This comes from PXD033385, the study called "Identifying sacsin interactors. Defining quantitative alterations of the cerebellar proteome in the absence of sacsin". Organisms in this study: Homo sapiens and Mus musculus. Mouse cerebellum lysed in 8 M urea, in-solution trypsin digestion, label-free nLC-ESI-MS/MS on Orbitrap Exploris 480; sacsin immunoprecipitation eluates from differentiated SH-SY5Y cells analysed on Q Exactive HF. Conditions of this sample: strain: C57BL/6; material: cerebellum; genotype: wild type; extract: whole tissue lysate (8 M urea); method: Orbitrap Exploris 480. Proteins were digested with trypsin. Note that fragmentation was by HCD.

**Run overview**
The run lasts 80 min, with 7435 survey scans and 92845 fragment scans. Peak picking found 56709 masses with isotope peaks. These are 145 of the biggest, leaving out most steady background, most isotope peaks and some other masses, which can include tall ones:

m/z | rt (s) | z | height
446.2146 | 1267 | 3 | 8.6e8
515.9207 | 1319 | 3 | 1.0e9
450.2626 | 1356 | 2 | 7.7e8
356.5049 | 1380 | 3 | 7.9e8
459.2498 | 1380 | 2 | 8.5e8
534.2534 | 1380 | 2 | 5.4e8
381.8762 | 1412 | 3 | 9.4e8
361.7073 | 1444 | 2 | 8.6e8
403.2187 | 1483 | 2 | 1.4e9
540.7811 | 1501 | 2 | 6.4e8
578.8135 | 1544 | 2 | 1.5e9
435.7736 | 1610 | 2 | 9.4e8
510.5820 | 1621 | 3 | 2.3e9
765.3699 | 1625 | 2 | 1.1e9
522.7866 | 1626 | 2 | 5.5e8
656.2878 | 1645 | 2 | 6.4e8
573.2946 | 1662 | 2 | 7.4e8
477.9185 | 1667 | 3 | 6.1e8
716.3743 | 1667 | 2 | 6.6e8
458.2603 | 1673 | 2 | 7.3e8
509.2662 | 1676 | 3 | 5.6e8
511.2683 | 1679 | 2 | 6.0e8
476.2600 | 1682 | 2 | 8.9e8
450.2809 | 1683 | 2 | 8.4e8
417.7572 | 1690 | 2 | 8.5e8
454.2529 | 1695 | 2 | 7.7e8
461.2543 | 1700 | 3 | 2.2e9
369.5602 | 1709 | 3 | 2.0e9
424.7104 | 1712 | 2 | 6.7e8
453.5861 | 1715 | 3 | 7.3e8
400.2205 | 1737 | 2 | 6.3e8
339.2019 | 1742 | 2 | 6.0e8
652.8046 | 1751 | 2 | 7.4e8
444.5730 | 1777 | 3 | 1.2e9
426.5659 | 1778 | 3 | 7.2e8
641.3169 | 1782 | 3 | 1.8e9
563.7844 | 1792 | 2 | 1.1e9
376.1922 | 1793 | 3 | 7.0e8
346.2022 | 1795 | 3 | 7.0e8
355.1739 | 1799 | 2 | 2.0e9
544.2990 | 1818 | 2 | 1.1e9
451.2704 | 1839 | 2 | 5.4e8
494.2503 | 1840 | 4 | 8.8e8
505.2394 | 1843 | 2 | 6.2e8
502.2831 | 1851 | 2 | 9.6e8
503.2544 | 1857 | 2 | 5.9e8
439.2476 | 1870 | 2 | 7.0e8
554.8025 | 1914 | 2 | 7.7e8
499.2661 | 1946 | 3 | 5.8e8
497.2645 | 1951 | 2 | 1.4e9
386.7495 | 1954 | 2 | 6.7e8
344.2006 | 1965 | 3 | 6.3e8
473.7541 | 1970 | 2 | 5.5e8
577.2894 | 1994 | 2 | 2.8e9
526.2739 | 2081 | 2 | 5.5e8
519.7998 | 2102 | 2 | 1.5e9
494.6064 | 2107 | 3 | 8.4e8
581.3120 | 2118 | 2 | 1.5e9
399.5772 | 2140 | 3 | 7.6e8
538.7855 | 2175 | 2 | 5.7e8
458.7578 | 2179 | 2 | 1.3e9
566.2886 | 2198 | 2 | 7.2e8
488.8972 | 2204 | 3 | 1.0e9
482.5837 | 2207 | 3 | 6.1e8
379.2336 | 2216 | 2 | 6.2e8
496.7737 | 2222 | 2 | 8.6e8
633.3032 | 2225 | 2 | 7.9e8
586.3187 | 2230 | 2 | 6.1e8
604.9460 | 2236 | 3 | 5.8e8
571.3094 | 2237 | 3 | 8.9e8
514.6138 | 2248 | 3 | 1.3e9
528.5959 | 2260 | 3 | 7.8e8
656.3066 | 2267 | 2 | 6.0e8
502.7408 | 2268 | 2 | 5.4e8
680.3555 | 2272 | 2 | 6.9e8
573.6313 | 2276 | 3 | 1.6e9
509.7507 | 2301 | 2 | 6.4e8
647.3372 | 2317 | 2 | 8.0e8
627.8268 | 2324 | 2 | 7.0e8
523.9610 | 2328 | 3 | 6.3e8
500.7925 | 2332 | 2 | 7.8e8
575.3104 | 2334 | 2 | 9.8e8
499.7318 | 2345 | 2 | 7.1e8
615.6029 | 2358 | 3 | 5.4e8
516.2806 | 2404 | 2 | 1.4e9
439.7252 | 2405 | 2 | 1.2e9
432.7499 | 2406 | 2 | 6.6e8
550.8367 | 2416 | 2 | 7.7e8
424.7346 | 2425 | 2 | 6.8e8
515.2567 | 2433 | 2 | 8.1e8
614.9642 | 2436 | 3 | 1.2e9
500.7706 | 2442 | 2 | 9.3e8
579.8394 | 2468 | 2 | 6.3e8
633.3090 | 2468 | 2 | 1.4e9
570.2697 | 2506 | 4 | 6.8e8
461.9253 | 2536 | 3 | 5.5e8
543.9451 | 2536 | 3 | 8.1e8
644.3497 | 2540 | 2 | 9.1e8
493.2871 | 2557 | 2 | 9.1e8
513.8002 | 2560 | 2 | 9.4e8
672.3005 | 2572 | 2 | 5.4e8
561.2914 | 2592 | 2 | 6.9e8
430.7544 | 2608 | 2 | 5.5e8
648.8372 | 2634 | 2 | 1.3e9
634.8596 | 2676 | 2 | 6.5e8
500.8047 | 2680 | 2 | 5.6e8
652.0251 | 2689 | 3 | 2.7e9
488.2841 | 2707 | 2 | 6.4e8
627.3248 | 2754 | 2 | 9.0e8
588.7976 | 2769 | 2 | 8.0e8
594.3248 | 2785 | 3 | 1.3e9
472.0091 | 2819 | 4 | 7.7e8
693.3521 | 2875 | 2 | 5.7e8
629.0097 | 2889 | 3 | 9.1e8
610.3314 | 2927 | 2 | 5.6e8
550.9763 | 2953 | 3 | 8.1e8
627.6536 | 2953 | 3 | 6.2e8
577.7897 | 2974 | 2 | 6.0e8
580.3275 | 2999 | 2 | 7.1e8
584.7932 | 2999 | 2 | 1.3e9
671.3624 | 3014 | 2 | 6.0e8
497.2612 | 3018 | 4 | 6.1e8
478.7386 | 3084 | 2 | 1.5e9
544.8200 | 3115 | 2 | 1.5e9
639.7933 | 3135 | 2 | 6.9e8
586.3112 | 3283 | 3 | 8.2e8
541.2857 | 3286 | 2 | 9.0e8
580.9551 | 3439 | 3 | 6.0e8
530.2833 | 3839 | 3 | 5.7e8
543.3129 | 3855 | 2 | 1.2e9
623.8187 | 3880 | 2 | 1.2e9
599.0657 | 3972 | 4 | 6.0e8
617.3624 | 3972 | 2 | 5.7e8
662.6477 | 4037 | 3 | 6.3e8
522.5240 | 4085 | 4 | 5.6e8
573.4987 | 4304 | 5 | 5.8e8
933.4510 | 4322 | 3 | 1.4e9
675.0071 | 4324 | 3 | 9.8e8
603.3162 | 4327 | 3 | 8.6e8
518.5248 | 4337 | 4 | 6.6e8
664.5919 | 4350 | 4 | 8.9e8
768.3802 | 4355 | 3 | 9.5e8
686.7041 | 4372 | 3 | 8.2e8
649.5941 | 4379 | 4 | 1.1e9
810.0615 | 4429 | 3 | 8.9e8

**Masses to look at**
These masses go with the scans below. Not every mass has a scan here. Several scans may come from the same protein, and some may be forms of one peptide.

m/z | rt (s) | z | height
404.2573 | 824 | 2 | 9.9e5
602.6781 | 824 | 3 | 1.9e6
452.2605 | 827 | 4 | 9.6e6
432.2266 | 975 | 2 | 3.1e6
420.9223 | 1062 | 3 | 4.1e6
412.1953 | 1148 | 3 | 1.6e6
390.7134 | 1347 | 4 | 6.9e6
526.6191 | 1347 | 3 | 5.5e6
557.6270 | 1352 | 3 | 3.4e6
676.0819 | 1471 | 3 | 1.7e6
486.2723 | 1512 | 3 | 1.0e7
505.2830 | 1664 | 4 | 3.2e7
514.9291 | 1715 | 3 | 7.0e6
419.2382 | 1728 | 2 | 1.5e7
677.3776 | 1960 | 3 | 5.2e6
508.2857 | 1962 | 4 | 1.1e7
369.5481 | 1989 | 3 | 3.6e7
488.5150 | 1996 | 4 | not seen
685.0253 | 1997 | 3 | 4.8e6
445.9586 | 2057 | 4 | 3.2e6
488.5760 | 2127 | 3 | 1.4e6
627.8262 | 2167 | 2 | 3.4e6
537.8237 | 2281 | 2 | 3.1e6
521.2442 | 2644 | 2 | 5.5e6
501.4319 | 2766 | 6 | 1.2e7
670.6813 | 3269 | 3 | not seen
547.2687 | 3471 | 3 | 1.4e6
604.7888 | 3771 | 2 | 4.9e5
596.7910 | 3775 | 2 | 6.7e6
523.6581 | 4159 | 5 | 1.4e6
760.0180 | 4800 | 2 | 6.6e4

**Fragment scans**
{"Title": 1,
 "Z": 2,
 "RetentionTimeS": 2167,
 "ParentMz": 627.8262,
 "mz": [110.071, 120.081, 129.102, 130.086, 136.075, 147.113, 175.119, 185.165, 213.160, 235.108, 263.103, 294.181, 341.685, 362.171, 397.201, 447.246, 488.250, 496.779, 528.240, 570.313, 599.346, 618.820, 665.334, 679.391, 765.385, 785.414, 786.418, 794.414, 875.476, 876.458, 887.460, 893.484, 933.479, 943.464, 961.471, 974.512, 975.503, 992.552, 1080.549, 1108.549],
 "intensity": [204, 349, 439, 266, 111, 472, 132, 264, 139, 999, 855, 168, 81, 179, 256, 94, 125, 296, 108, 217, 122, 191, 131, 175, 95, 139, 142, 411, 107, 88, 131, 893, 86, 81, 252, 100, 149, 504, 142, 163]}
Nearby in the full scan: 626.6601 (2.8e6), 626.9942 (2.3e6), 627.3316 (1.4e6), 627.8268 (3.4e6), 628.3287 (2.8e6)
Fragment ions: 120.081 is Imm-F, 129.102 is y1-H2O, 130.086 is y1-NH3, 147.113 is y1, 235.108 is a2, 263.103 is b2, 294.181 is y2, 362.171 is b3, 447.246 is y8++, 496.779 is y9++, 570.313 is y10++, 618.820 is p-H2O++, 679.391 is y6, 794.414 is y7, 875.476 is y8-H2O, 876.458 is y8-NH3, 893.484 is y8, 933.479 is a9, 943.464 is b9-H2O, 961.471 is b9, 992.552 is y9, 1080.549 is a10, 1108.549 is b10
Proposed sequence: DFVVDRAGTFK (0.99)

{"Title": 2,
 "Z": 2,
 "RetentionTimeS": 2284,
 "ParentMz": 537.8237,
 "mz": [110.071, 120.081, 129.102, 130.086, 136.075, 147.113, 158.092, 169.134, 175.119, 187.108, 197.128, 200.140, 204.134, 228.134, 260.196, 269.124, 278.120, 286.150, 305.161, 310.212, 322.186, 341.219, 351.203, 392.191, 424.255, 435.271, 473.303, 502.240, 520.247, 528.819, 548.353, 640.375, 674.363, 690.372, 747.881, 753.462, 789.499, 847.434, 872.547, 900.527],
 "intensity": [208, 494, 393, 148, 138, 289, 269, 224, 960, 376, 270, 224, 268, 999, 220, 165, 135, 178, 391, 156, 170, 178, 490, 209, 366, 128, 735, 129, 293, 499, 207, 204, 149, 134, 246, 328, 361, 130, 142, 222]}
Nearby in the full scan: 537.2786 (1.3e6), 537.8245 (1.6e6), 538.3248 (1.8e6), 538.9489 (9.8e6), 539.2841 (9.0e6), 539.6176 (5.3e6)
Fragment ions: 120.081 is Imm-F, 158.092 is y1-NH3, 175.119 is y1, 269.124 is b2-NH3, 286.150 is b2, 305.161 is y2-NH3, 322.186 is y2, 435.271 is y3, 473.303 is y7++, 528.819 is p-H2O++, 548.353 is y4, 640.375 is b5, 753.462 is b6, 789.499 is y6, 900.527 is b7
Proposed sequence: ERQILIFR (0.99)

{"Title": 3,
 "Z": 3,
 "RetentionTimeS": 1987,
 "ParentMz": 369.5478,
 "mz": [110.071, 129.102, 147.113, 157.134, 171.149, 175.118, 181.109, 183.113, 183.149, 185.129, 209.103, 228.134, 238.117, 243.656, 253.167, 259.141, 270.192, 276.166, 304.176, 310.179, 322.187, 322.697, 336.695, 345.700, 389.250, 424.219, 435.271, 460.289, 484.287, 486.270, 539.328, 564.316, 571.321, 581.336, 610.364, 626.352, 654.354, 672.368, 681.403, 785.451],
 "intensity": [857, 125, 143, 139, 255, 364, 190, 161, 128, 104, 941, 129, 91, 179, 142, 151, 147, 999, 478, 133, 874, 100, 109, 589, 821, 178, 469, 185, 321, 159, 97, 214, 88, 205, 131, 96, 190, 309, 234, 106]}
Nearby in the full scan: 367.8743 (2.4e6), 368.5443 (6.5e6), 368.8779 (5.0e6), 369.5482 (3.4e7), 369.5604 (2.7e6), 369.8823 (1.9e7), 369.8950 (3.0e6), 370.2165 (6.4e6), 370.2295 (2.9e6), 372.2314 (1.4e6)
Fragment ions: 110.071 is Imm-H, 157.134 is int. AL-CO, 175.118 is y1, 181.109 is a2, 185.129 is int. AL, 209.103 is b2, 259.141 is y2-NH3, 276.166 is y2, 304.176 is b3-H2O, 322.187 is b3, 389.250 is y3, 435.271 is b4, 460.289 is y4, 564.316 is b5, 654.354 is y6-H2O, 672.368 is y6, 785.451 is y7
Proposed sequence: HALLET[Dehydrated]ALTR (0.85)

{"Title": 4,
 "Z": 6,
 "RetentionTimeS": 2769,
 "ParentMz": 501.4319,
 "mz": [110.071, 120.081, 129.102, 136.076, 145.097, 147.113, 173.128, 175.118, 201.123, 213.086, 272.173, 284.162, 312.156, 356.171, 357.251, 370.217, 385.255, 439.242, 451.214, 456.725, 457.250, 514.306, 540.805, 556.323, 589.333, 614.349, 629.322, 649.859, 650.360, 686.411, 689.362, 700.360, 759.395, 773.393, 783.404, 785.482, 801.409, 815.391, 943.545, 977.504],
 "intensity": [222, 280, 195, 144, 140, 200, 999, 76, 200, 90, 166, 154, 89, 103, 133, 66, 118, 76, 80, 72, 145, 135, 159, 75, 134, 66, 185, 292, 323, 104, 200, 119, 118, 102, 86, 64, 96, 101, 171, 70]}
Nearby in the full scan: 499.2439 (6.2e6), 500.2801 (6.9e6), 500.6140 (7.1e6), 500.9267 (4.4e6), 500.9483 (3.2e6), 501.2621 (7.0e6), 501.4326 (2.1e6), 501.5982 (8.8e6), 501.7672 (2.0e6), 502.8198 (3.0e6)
Fragment ions: 110.071 is Imm-H, 120.081 is Imm-F, 129.102 is y1-H2O, 136.076 is Imm-Y, 147.113 is y1, 370.217 is b3, 439.242 is b4-H2O, 457.250 is b4, 556.323 is b5, 759.395 is y21+++, 773.393 is y14++, 977.504 is y8
Proposed sequence: RNVSVTAYRPLGGSGGGFHLMDDTVIRK (0.90)

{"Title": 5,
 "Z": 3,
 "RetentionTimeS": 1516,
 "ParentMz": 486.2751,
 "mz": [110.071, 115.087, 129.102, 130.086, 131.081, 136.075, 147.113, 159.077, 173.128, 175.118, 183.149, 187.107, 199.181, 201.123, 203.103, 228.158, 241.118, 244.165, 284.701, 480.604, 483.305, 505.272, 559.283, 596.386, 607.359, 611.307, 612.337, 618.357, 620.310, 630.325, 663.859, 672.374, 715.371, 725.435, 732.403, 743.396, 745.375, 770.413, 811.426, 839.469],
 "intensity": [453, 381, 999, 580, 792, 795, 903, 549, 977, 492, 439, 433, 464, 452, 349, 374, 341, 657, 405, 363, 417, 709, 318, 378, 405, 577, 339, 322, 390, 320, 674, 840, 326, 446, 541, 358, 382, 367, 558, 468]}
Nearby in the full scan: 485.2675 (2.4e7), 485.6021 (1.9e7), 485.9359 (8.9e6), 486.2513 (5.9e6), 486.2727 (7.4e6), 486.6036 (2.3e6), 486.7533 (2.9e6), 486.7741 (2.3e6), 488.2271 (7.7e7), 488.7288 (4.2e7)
Fragment ions: 129.102 is y1-H2O, 130.086 is y1-NH3, 147.113 is y1, 480.604 is p-NH3+++, 483.305 is b4, 505.272 is y4, 596.386 is b5, 612.337 is b10++, 618.357 is y5, 663.859 is y11-NH3++, 672.374 is y11++, 715.371 is y6-NH3, 725.435 is b6, 732.403 is y6, 839.469 is b7
Proposed sequence: LNRVLENLDRSK (0.90)

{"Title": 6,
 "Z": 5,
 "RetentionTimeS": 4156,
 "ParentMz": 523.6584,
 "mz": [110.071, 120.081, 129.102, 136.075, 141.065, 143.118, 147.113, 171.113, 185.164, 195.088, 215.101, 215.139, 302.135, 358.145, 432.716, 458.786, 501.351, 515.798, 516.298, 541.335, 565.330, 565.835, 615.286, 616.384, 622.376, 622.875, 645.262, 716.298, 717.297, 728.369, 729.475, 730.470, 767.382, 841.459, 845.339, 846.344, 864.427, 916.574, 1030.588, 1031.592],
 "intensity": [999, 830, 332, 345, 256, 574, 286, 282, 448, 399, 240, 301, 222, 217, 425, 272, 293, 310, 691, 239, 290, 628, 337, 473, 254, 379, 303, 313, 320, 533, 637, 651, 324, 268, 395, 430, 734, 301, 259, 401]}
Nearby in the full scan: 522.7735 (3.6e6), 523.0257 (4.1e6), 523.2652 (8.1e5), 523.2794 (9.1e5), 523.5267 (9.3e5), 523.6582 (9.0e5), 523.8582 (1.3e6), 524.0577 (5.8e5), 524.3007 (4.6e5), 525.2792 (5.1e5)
Fragment ions: 110.071 is Imm-H, 120.081 is Imm-F, 136.075 is Imm-Y, 615.286 is y4, 728.369 is y5, 841.459 is y6
Proposed sequence: ADEFFFDRHPGVFAHILNYYR (0.60)
Probable co-eluting peptide: GHYTEGAELVDSVLDVVRK, 4+, precursor 522.52. Ions: 147.113 is y1, 195.088 is b2, 501.351 is y4, 645.262 is b6, 716.298 is b7, 845.339 is b8, 1030.588 is y9

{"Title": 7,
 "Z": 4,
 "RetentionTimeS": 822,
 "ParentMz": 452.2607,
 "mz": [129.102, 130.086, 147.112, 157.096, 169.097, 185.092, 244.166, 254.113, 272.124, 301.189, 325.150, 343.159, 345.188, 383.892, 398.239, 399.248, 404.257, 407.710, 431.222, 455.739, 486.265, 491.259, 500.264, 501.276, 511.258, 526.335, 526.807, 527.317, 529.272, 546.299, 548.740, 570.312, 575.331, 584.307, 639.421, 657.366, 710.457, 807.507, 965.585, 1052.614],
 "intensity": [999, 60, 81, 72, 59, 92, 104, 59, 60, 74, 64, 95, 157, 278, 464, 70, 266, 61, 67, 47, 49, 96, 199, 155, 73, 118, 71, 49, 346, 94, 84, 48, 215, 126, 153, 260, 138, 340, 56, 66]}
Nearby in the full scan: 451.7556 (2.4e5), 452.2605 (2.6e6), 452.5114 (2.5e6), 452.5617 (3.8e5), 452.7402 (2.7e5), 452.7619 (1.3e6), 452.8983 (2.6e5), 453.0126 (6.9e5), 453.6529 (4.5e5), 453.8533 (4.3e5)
Fragment ions: 129.102 is y1-H2O, 130.086 is y1-NH3, 147.112 is y1, 157.096 is int. SP-CO, 169.097 is int. AP, 185.092 is int. SP, 244.166 is y2, 254.113 is int. SPS-H2O, 272.124 is int. SPS, 301.189 is y3, 343.159 is int. PSSA, 345.188 is b3, 383.892 is y12+++, 398.239 is y4, 404.257 is y8++, 455.739 is b9-H2O++, 491.259 is b10-H2O++, 500.264 is b10++, 501.276 is a5, 511.258 is b5-H2O, 526.335 is y5, 526.807 is y11++, 529.272 is b5, 575.331 is y12++, 584.307 is b12++, 639.421 is y6, 657.366 is b6, 710.457 is y7, 807.507 is y8, 965.585 is y10, 1052.614 is y11
Proposed sequence: RTSPSKPSSAPALKPGPK (0.99)

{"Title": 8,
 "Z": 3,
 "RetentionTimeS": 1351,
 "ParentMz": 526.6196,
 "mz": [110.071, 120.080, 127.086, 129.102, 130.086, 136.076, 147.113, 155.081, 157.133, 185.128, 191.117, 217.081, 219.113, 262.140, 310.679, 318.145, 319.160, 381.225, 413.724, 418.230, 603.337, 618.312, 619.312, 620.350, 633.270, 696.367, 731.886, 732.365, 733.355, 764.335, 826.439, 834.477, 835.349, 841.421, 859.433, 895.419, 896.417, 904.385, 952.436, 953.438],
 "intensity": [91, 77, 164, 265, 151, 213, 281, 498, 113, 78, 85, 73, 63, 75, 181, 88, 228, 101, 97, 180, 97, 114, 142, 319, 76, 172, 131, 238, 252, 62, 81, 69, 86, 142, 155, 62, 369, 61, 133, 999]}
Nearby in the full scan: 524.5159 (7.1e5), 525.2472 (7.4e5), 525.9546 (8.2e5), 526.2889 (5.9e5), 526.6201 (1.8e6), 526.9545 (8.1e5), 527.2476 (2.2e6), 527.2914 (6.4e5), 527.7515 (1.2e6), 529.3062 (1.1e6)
Fragment ions: 110.071 is Imm-H, 129.102 is y1-H2O, 130.086 is y1-NH3, 147.113 is y1, 191.117 is y3++, 310.679 is y6++, 381.225 is y3, 620.350 is y6, 841.421 is b9-H2O, 859.433 is b9
Proposed sequence: KPMSLASGSVPAAPHK (0.90)

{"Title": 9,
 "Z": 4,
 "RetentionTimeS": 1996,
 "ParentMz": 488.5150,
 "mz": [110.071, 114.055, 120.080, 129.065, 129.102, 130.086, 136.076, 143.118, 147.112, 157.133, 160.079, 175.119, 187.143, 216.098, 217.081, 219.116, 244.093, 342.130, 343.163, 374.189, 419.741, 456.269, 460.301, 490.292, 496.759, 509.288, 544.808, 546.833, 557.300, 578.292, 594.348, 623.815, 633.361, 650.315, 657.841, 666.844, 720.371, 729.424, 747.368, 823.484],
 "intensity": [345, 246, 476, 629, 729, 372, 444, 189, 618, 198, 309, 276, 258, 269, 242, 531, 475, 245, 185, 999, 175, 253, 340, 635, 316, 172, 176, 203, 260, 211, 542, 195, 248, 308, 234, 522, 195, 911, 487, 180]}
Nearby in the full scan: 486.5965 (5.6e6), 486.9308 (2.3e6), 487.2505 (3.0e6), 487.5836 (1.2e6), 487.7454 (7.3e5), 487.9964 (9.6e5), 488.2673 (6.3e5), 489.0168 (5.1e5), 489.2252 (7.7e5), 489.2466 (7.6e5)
Fragment ions: 110.071 is Imm-H, 129.102 is y1-H2O, 130.086 is y1-NH3, 147.112 is y1, 490.292 is y9++, 546.833 is y10++, 594.348 is y5, 823.484 is y7
Proposed sequence: MTPEDLTAIGVTKPGHRK (0.90)

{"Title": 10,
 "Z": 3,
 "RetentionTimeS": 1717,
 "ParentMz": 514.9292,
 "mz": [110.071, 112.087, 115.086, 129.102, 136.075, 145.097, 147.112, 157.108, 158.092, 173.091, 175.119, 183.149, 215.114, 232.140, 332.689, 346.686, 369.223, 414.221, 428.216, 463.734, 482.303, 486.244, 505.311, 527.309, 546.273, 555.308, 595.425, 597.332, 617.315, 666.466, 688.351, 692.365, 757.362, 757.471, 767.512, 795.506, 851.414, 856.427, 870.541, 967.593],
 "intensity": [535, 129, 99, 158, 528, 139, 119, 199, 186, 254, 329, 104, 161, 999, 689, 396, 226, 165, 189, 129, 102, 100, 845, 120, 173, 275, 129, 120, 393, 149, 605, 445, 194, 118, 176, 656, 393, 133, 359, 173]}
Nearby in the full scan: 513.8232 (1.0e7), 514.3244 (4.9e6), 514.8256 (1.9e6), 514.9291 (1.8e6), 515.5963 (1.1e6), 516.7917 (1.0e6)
Fragment ions: 110.071 is Imm-H, 112.087 is Imm-R-NH3, 136.075 is Imm-Y, 157.108 is y1-H2O, 158.092 is y1-NH3, 175.119 is y1, 215.114 is y2-NH3, 232.140 is y2, 346.686 is b6++, 428.216 is b7++, 463.734 is b8++, 527.309 is a5, 546.273 is y4, 555.308 is b5, 617.315 is y5, 688.351 is y6, 692.365 is b6, 851.414 is y7
Proposed sequence: GMRPLHYAAWQGR (0.99)
Probable co-eluting peptide: RIVLLAEGR, 2+, precursor 513.82. Ions: 595.425 is b5, 666.466 is b6, 795.506 is b7, 870.541 is y8

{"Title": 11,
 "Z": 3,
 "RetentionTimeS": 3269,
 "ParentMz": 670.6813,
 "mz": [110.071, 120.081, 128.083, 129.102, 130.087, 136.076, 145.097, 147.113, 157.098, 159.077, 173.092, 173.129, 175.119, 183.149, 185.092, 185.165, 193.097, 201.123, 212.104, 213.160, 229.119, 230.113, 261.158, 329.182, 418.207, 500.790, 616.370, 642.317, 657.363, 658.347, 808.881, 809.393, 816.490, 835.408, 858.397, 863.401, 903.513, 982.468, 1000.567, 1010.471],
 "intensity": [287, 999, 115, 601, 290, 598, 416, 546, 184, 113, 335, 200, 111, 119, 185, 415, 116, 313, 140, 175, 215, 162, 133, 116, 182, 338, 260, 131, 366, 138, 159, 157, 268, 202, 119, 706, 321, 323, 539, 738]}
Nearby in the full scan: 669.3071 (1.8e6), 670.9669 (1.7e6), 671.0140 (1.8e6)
Fragment ions: 120.081 is Imm-F, 129.102 is y1-H2O, 130.087 is y1-NH3, 136.076 is Imm-Y, 147.113 is y1, 157.098 is int. VG, 159.077 is b2, 173.129 is int. SL-CO, 185.092 is int. PS, 185.165 is int. IV-CO, 201.123 is int. SL, 213.160 is int. IV, 500.790 is y10++, 616.370 is y6, 816.490 is y8, 835.408 is a8, 863.401 is b8, 903.513 is y9, 1000.567 is y10, 1010.471 is b9
Proposed sequence: TGNDRVGYFPSSLGEAIVK (0.90)

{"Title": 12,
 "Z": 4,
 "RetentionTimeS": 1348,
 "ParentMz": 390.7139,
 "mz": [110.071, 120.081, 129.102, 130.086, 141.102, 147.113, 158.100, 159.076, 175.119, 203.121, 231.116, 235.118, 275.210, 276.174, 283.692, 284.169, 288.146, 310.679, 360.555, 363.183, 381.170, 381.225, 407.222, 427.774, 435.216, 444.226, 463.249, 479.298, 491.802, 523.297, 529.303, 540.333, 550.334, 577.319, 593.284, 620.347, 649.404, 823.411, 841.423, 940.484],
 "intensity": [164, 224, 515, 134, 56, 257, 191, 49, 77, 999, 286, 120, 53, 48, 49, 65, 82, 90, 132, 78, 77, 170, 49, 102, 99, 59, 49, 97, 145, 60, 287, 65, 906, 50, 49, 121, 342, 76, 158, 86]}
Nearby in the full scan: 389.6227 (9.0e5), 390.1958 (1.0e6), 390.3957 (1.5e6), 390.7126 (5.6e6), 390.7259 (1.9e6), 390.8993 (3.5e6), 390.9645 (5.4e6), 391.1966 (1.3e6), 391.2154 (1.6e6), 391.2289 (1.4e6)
Fragment ions: 110.071 is Imm-H, 129.102 is y1-H2O, 130.086 is y1-NH3, 147.113 is y1, 284.169 is y2, 310.679 is y6++, 381.225 is y3, 444.226 is b4, 523.297 is y5, 620.347 is y6, 823.411 is b9-H2O, 841.423 is b9, 940.484 is b10
Proposed sequence: KPMSLASGS[Dehydrated]VPAAPHK (0.20); or KPMSLAS[Dehydrated]GSVPAAPHK (0.20)
Same sequence; the site is what is uncertain.

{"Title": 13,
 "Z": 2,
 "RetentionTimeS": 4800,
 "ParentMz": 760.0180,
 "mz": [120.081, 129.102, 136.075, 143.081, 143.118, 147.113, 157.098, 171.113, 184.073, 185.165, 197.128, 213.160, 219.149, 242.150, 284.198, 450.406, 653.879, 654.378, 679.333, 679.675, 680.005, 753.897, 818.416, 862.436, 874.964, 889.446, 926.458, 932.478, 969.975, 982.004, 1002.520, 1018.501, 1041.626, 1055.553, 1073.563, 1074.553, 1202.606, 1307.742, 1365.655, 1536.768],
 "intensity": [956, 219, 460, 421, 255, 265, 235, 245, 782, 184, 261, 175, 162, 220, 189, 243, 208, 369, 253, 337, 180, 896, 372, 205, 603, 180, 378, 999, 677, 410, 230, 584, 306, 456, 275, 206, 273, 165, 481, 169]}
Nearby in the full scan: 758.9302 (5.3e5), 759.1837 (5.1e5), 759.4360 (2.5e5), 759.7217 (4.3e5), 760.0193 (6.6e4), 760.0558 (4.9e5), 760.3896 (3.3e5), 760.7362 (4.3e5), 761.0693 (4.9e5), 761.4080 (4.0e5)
Fragment ions: none
Proposed sequence: no reliable match

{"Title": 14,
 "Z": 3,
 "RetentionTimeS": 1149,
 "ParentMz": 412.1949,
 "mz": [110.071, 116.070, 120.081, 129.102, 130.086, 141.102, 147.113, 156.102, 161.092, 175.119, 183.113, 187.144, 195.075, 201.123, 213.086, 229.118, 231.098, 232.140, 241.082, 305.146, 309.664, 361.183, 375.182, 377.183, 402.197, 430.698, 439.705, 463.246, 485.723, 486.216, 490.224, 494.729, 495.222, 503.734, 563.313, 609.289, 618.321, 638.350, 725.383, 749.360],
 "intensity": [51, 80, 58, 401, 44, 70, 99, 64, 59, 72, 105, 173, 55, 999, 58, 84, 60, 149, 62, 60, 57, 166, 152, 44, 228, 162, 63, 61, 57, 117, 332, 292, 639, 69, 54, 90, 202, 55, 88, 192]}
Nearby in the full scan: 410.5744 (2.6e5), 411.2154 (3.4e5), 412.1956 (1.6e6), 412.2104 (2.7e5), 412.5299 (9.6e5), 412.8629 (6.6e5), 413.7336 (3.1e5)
Fragment ions: 175.119 is y1, 201.123 is a2, 229.118 is b2, 232.140 is y2, 309.664 is y5++, 361.183 is y3, 375.182 is y6++, 430.698 is y7-H2O++, 439.705 is y7++, 486.216 is b4, 490.224 is y4, 494.729 is y8-H2O++, 495.222 is y8-NH3++, 503.734 is y8++, 618.321 is y5, 749.360 is y6
Proposed sequence: DLQEMKEEGR (0.99)

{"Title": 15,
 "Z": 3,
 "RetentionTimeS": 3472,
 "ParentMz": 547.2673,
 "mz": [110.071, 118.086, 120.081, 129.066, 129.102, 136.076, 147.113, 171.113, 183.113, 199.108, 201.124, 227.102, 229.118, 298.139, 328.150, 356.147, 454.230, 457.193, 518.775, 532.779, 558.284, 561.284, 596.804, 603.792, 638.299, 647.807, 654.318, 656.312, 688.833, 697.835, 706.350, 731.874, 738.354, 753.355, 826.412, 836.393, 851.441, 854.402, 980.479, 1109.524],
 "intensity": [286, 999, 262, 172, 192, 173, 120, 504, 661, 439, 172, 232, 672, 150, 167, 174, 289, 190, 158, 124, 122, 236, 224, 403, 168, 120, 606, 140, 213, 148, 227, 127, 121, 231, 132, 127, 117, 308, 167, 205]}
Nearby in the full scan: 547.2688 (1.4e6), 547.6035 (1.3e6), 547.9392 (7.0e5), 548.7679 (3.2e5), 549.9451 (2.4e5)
Fragment ions: 110.071 is Imm-H, 118.086 is y1, 120.081 is Imm-F, 129.066 is int. GA, 171.113 is a2, 199.108 is b2, 227.102 is int. PE, 229.118 is y2-NH3, 328.150 is b3, 356.147 is int. PEE, 454.230 is int. PLGAD, 457.193 is b4, 532.779 is b9++, 561.284 is b10++, 596.804 is b11++, 654.318 is b12++, 688.833 is b13-H2O++, 697.835 is b13++, 753.355 is b14-NH3++, 826.412 is a7, 836.393 is b7-H2O, 854.402 is b7
Proposed sequence: TPEELFHPLGADSQV (0.99)

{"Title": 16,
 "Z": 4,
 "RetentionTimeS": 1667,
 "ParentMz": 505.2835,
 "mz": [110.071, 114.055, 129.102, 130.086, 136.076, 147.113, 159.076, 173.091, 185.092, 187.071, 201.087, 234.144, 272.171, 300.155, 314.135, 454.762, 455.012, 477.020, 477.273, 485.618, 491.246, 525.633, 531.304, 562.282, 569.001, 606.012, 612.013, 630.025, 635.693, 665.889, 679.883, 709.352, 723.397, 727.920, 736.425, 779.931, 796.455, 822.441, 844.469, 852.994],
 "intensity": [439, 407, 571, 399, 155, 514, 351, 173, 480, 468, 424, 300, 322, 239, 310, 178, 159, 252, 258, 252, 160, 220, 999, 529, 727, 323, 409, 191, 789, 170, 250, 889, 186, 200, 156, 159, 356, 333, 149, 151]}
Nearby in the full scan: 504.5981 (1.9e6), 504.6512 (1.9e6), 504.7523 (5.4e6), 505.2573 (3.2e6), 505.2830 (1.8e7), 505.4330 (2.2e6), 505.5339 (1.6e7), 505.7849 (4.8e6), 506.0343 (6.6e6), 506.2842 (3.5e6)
Fragment ions: 110.071 is Imm-H, 114.055 is b1, 129.102 is y1-H2O, 130.086 is y1-NH3, 147.113 is y1, 173.091 is int. AE-CO, 185.092 is b2, 201.087 is int. AE, 234.144 is y2, 314.135 is b3, 477.020 is y17++++, 477.273 is y17++++ isotope, 485.618 is y13+++, 531.304 is y14+++, 569.001 is y15+++, 612.013 is y16+++, 635.693 is y17+++, 727.920 is y13++, 796.455 is y14++, 852.994 is y15++
Proposed sequence: [Acetyl]-AAEIHSRPQSSRPVLLSK (0.90)

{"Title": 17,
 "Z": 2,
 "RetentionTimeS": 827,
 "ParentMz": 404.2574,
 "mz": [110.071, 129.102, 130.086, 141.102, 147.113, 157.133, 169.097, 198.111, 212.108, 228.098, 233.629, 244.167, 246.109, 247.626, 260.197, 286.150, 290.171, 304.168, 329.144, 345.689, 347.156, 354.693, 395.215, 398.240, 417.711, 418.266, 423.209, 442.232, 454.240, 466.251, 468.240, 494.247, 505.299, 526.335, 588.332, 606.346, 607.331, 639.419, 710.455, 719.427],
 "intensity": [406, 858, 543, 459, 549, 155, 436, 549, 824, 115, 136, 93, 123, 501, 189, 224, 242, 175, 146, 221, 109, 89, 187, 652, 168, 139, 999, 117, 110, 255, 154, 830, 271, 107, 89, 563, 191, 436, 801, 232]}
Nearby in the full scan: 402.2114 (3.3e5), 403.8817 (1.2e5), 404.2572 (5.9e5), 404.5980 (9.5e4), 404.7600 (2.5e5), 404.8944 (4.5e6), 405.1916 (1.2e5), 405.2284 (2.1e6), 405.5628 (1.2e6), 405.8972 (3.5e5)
Compared with scan 7, this peptide measures about 998.51 Da lighter. Shared peaks include scan 7's y1, y2, y4, y5, y6 and y7.
Fragment ions: 129.102 is y1-H2O, 130.086 is y1-NH3, 141.102 is a2, 147.113 is y1, 169.097 is b2, 244.167 is y2, 398.240 is y4, 526.335 is y5, 639.419 is y6, 710.455 is y7
Proposed sequence: PALKPGPK (0.99)

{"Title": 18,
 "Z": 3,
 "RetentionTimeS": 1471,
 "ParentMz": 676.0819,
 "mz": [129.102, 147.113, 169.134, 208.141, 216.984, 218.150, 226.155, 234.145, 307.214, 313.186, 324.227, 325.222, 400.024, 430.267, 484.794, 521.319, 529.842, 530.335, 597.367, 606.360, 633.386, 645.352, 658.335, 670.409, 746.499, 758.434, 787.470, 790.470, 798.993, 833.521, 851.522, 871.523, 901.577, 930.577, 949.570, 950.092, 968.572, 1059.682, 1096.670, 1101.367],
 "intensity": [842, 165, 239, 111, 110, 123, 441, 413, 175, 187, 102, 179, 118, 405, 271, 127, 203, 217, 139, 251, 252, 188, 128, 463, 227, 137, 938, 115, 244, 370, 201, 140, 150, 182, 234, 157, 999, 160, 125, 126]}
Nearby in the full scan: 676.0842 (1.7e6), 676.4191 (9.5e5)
Fragment ions: 129.102 is y1-H2O, 147.113 is y1, 208.141 is b2-H2O, 226.155 is b2, 234.145 is y2, 307.214 is b3-H2O, 313.186 is int. SPK, 324.227 is int. PIL, 325.222 is b3, 430.267 is y4, 484.794 is y9++, 521.319 is b10-NH3++, 529.842 is b10++, 597.367 is y11++, 606.360 is int. PPVSPK, 633.386 is y18+++, 645.352 is y6, 670.409 is p-NH3+++, 746.499 is b7, 758.434 is y7, 787.470 is y15++, 790.470 is b15-NH3++, 798.993 is b15++, 833.521 is b8, 851.522 is y16++, 871.523 is y8, 930.577 is b9, 949.570 is y18++, 968.572 is y9, 1096.670 is y10
Proposed sequence: KPVKPPVSPKPILSQPVSK (0.99)

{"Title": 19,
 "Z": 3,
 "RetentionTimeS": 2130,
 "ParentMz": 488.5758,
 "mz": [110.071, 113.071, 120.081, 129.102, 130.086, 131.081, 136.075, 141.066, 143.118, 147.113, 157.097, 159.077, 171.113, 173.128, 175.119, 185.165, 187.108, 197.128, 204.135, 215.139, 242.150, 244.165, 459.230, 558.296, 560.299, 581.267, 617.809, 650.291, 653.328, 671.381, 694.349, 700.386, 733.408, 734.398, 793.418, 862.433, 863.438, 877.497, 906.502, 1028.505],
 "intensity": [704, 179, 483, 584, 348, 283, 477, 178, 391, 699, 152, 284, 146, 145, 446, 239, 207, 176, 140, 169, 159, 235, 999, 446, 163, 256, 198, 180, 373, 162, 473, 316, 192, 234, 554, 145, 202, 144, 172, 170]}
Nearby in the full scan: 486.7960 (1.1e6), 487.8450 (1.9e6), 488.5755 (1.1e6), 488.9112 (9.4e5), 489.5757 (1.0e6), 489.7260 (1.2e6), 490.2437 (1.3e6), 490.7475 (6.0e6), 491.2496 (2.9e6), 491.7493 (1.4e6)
Fragment ions: 129.102 is y1-H2O, 130.086 is y1-NH3, 131.081 is a2, 141.066 is b2-H2O, 147.113 is y1, 159.077 is b2, 560.299 is y9++, 617.809 is y10++, 653.328 is y11++
Proposed sequence: GTADVTRDLQEMK (0.90)

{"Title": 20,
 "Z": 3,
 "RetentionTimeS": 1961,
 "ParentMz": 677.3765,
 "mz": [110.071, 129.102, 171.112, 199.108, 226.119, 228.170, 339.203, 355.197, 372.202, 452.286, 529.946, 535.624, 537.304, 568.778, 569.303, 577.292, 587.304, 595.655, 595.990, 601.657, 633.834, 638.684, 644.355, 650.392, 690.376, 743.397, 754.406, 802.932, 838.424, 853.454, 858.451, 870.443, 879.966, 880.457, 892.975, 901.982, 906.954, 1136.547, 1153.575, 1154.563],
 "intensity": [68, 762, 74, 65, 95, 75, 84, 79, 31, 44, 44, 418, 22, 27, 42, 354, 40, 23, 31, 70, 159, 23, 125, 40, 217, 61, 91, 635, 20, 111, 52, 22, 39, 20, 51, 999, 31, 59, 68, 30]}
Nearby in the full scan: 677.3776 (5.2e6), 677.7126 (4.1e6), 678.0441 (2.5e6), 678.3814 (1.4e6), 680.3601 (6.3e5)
Fragment ions: 171.112 is int. PT-CO, 199.108 is int. PT, 226.119 is int. PQ, 228.170 is b2, 339.203 is int. PQL, 372.202 is y6++, 452.286 is int. PQLL, 537.304 is int. PTPQL, 568.778 is y10-NH3++, 569.303 is y15+++, 577.292 is y10++, 601.657 is y16+++, 633.834 is y11++, 644.355 is y17+++, 690.376 is y12++, 743.397 is y6, 754.406 is y13++, 802.932 is y14++, 853.454 is y15++, 892.975 is y16-H2O++, 901.982 is y16++, 1136.547 is y10-NH3, 1153.575 is y10
Proposed sequence: VKPTPQLLPPTDRPMSPR (0.99)

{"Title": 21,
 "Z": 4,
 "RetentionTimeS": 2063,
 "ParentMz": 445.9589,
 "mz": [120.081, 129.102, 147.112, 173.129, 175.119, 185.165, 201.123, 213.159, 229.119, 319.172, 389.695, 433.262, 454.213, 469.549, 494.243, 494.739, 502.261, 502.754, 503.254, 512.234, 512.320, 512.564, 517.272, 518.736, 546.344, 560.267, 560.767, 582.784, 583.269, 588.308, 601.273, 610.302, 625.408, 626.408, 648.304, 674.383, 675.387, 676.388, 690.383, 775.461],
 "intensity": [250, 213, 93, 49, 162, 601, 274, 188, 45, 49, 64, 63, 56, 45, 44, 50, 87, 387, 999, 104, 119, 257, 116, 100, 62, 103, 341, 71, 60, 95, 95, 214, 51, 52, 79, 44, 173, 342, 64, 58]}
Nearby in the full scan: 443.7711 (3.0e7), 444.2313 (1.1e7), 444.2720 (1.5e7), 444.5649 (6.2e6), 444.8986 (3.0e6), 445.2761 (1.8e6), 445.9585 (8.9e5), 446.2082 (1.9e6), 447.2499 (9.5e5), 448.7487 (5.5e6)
Relative to scan 14, this peptide measures about 546.24 Da heavier. The peaks in common include that scan's b2 and y1. Shifted by that mass, divided by the ion's charge: scan 14's y5++ to 582.784 (y9++ here), y6++ to 648.304 (y10++ here).
Fragment ions: 175.119 is y1, 201.123 is a2, 229.119 is b2, 389.695 is y6++, 454.213 is y7++, 518.736 is y8++, 582.784 is y9++, 648.304 is y10++
Proposed sequence: DLQEMKEEGRQMMR (0.90)

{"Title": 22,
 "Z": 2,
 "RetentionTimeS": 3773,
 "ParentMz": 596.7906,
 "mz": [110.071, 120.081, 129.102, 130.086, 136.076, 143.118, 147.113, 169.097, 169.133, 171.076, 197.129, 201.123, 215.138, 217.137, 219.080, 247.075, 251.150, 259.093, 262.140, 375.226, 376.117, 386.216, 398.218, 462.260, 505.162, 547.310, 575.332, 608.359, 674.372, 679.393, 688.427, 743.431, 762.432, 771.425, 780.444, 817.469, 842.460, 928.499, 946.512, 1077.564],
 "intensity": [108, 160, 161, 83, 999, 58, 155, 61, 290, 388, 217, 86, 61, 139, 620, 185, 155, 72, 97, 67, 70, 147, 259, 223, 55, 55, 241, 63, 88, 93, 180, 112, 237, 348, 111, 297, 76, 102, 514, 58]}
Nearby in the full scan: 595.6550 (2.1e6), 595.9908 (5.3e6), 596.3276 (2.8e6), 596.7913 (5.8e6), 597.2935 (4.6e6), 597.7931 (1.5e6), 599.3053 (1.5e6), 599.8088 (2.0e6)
Fragment ions: 129.102 is y1-H2O, 130.086 is y1-NH3, 147.113 is y1, 219.080 is a2, 247.075 is b2, 262.140 is y2, 375.226 is y3, 376.117 is b3, 462.260 is y4, 505.162 is b4, 575.332 is y5, 688.427 is y6, 817.469 is y7, 928.499 is y8-H2O, 946.512 is y8, 1077.564 is y9
Proposed sequence: DMEELLSLDK (0.99)

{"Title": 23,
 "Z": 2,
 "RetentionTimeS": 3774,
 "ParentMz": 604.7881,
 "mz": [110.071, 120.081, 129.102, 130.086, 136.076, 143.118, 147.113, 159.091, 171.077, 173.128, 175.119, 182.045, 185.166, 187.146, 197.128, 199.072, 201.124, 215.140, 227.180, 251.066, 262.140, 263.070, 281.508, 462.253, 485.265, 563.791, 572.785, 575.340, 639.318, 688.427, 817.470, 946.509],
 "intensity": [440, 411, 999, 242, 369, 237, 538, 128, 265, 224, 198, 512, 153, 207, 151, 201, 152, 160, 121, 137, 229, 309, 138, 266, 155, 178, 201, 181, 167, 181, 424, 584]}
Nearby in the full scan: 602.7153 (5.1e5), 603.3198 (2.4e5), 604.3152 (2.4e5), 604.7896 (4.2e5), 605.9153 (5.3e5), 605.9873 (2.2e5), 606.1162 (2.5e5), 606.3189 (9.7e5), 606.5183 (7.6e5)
Relative to scan 22, the neutral mass is about 15.99 Da heavier. The peaks in common include scan 22's y1, y2, y4, y5, y6, y7 and y8. Moved by the same mass: that scan's b2 to 263.070.
Fragment ions: 129.102 is y1-H2O, 130.086 is y1-NH3, 147.113 is y1, 199.072 is b2-CH4SO, 262.140 is y2, 263.070 is b2, 462.253 is y4, 575.340 is y5, 688.427 is y6, 817.470 is y7, 946.509 is y8
Proposed sequence: DM[Oxidation]EELLSLDK (0.99)

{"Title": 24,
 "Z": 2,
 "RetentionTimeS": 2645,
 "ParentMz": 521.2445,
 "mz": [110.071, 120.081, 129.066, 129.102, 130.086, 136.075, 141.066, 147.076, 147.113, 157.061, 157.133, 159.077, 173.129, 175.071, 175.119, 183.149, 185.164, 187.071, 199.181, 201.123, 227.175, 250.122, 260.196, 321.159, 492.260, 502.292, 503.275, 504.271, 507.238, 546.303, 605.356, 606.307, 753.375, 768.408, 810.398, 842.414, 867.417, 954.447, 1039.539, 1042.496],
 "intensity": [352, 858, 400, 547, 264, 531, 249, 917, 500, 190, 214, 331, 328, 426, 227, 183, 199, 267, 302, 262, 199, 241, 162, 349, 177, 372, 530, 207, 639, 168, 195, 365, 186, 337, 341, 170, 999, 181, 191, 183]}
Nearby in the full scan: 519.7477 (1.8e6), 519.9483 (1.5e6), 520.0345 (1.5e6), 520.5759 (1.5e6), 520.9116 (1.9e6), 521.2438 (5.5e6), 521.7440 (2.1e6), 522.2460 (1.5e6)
Fragment ions: 120.081 is Imm-F, 129.102 is y1-H2O, 130.086 is y1-NH3, 147.076 is a2, 147.113 is y1, 157.061 is b2-H2O, 175.071 is b2, 250.122 is y2, 321.159 is y3, 507.238 is y4, 606.307 is y5, 753.375 is y6, 810.398 is y7, 867.417 is y8, 954.447 is y9
Proposed sequence: SSGGFVWACK (0.99)

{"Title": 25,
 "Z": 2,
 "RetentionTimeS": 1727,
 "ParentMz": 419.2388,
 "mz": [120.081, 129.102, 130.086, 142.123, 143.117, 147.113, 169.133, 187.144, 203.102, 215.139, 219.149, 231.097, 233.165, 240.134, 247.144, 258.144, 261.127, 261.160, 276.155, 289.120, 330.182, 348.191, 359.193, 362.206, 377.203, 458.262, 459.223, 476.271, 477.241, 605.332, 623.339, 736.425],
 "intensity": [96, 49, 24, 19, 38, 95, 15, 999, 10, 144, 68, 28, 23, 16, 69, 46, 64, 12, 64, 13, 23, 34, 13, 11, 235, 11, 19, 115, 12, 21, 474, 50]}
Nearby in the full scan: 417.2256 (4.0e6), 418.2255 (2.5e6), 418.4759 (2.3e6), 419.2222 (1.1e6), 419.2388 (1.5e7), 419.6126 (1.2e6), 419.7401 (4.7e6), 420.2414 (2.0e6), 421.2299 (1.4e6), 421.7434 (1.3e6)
Fragment ions: 120.081 is Imm-F, 129.102 is y1-H2O, 130.086 is y1-NH3, 147.113 is y1, 187.144 is a2, 203.102 is int. TE-CO, 215.139 is b2, 219.149 is int. FV-CO, 231.097 is int. TE, 233.165 is int. LF-CO, 247.144 is int. FV, 258.144 is y2-H2O, 261.160 is int. LF, 276.155 is y2, 330.182 is int. FVT-H2O, 348.191 is int. FVT, 359.193 is y3-H2O, 362.206 is b3, 377.203 is y3, 458.262 is y4-H2O, 476.271 is y4, 605.332 is y5-H2O, 623.339 is y5, 736.425 is y6
Proposed sequence: TLFVTEK (0.99)

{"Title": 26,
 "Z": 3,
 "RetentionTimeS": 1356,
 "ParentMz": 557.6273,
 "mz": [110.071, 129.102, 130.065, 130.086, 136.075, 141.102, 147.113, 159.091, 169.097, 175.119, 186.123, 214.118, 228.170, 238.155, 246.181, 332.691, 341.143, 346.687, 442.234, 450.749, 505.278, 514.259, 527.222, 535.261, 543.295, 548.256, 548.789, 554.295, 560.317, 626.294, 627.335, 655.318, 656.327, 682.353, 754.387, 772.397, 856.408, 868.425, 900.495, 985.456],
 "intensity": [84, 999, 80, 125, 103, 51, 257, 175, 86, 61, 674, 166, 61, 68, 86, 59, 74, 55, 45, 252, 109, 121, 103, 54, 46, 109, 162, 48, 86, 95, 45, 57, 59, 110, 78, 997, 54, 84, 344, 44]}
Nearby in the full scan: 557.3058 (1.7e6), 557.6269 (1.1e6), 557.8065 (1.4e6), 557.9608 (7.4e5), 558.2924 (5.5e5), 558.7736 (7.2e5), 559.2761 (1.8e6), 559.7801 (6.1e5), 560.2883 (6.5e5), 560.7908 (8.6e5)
Fragment ions: 110.071 is Imm-H, 129.102 is y1-H2O, 130.086 is y1-NH3, 136.075 is Imm-Y, 147.113 is y1, 159.091 is Imm-W, 346.687 is b6++, 656.327 is b11++, 754.387 is b13-NH3++
Proposed sequence: GMRPLHYAAWQGRK (0.60)
Probable co-eluting peptide: NVKPDQWVK, 2+, precursor 557.31. Ions: 214.118 is b2, 246.181 is y2, 554.295 is b5, 560.317 is y4, 682.353 is b6, 772.397 is y6, 900.495 is y7

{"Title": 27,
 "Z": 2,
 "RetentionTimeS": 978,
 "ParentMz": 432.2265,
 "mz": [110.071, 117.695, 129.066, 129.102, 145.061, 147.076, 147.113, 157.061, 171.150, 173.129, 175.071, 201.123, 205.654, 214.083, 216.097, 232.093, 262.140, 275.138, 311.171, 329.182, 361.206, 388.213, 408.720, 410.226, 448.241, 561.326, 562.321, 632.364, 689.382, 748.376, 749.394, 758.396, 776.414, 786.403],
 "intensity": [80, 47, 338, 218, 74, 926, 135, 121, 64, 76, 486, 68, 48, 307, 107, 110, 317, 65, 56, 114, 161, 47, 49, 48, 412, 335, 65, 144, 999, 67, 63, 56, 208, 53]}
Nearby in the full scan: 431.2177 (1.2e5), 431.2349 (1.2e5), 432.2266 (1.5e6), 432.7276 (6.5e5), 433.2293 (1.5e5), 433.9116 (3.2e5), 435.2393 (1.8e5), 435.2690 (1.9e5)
Fragment ions: 129.066 is int. GA, 129.102 is y1-H2O, 145.061 is int. SG, 147.076 is a2, 147.113 is y1, 157.061 is b2-H2O, 173.129 is int. LS-CO, 175.071 is b2, 201.123 is int. LS, 214.083 is b3-H2O, 216.097 is int. SGA, 232.093 is b3, 262.140 is y2, 329.182 is int. SGAL, 361.206 is y3, 448.241 is y4, 561.326 is y5, 632.364 is y6, 689.382 is y7, 758.396 is y8-H2O, 776.414 is y8
Proposed sequence: SSGALSVDK (0.99)

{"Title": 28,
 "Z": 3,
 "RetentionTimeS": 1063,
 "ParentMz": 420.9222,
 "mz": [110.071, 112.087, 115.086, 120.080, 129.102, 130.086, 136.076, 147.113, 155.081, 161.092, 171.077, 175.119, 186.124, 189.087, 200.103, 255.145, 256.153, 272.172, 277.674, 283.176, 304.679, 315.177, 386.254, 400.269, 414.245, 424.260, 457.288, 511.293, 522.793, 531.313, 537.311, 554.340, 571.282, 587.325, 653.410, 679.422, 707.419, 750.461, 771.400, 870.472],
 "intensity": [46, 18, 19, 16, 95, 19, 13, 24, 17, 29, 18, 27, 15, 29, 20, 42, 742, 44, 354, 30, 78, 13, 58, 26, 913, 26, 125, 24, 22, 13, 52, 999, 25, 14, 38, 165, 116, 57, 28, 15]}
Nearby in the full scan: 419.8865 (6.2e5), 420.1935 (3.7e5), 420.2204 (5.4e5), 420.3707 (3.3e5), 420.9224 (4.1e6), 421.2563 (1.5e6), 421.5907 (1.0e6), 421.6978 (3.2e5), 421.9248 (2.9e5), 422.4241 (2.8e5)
Fragment ions: 112.087 is Imm-R-NH3, 155.081 is int. PG, 175.119 is y1, 186.124 is int. GK, 255.145 is y2-NH3, 256.153 is b5++, 272.172 is y2, 277.674 is y5++, 283.176 is int. PGK, 304.679 is b6++, 315.177 is b3, 400.269 is y3, 414.245 is b4, 424.260 is y8++, 457.288 is y4, 511.293 is b5, 537.311 is y5-NH3, 554.340 is y5, 653.410 is y6, 679.422 is a7, 707.419 is b7, 750.461 is y7
Proposed sequence: RASVPPVPGKPR (0.99)

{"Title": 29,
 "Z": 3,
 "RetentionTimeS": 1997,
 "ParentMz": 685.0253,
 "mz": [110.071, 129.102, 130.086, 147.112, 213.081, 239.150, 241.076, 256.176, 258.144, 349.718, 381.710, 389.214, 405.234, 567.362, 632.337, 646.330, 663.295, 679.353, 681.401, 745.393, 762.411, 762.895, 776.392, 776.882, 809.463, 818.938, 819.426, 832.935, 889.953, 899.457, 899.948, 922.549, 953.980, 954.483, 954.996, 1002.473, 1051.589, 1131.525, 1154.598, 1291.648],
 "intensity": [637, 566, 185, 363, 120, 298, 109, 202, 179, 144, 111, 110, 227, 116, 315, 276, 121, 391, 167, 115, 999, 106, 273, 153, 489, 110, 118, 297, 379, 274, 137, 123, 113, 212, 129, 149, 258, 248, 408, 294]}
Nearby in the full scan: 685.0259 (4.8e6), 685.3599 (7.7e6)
Fragment ions: 110.071 is Imm-H, 129.102 is y1-H2O, 130.086 is y1-NH3, 147.112 is y1, 213.081 is int. CH-CO, 239.150 is b2-NH3, 241.076 is int. CH, 256.176 is b2, 258.144 is y2-NH3, 381.710 is y6++, 389.214 is y3, 405.234 is b7++, 567.362 is b5, 646.330 is b11++, 679.353 is p-NH3+++, 681.401 is b6, 745.393 is y6-NH3, 762.411 is y6, 776.392 is b13++, 809.463 is b7, 832.935 is b14++, 889.953 is b15++, 922.549 is b8, 953.980 is b16++, 954.483 is b16++ isotope, 1002.473 is y8, 1051.589 is b9, 1131.525 is y9, 1154.598 is b10, 1291.648 is b11
Proposed sequence: VRPITNQIECHPYLNQK (0.99)

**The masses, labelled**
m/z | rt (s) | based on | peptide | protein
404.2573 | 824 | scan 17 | PALKPGPK | Map4
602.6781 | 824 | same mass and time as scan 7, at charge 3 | RTSPSKPSSAPALKPGPK | Map4
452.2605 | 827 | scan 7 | RTSPSKPSSAPALKPGPK | Map4
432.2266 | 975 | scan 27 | SSGALSVDK | Map4
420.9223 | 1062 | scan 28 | RASVPPVPGKPR | Caskin1
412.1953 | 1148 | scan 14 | DLQEMKEEGR | Slc2a1
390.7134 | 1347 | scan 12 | KPMSLASGS[Dehydrated]VPAAPHK (only a guess) | Map4, if the peptide is right
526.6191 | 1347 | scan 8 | KPMSLASGSVPAAPHK | Map4
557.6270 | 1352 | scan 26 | GMRPLHYAAWQGRK (uncertain) | Caskin1, if the peptide is right
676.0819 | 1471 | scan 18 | KPVKPPVSPKPILSQPVSK | Caskin1
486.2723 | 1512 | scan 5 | LNRVLENLDRSK | Bri3bp
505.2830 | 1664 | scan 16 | [Acetyl]-AAEIHSRPQSSRPVLLSK | Wdfy1
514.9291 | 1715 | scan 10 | GMRPLHYAAWQGR | Caskin1 (or a close relative)
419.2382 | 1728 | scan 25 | TLFVTEK | Sfxn5
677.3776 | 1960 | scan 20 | VKPTPQLLPPTDRPMSPR | Caskin1
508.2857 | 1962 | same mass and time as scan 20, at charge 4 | VKPTPQLLPPTDRPMSPR | Caskin1
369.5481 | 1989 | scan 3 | HALLET[Dehydrated]ALTR | Sfxn5
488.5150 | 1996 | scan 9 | MTPEDLTAIGVTKPGHRK | Caskin1 (or a close relative)
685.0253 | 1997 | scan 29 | VRPITNQIECHPYLNQK | Akr1e2
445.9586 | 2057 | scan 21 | DLQEMKEEGRQMMR | Slc2a1
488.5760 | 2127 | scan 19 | GTADVTRDLQEMK | Slc2a1
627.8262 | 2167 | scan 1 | DFVVDRAGTFK | Idh2
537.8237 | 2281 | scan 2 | ERQILIFR | Mcam
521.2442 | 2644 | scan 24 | SSGGFVWACK | Idh2
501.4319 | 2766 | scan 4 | RNVSVTAYRPLGGSGGGFHLMDDTVIRK | Akr1e2
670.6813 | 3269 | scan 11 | TGNDRVGYFPSSLGEAIVK | Caskin1
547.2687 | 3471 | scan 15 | TPEELFHPLGADSQV | Slc2a1
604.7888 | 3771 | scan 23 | DM[Oxidation]EELLSLDK | Akr1e2
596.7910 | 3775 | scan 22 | DMEELLSLDK | Akr1e2
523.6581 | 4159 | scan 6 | ADEFFFDRHPGVFAHILNYYR (uncertain) | Kcnc1 (or a close relative), if the peptide is right
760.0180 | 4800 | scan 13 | unassigned | -

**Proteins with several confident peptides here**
- Scans 1 and 24: 2 peptides of Isocitrate dehydrogenase [NADP], mitochondrial (Idh2, P54071). These scans cover residues 183-193 and 300-309 of its 452 residues.
- Scans 3 and 25: 2 peptides of Sideroflexin-5 (Sfxn5, Q925N0). These scans cover residues 54-60 and 249-258 of its 342 residues.
- Scans 4, 22, 23 and 29: 3 peptides of 1,5-anhydro-D-fructose reductase (Akr1e2, Q9DCT1). These scans cover residues 169-185, 194-221 and 270-279 of its 301 residues.
- Scans 7, 8, 17 and 27: 4 peptides of Microtubule-associated protein 4 (Map4, P27546). These scans cover residues 710-725, 758-775 and 871-879 of its 1125 residues. Scan 12 may belong here too.
- Scans 9, 10, 11, 18, 20 and 28: 6 peptides of Caskin-1 (Caskin1, Q6P9K8). These scans cover residues 82-94, 329-347, 510-527, 757-768, 806-823 and 1222-1240 of its 1431 residues. 2 of the peptides could also come from a close relative. Scan 26 may belong here too.
- Scans 14, 15, 19 and 21: 4 peptides of Solute carrier family 2, facilitated glucose transporter member 1 (Slc2a1, P17809). These scans cover residues 233-253 and 478-492 of its 492 residues.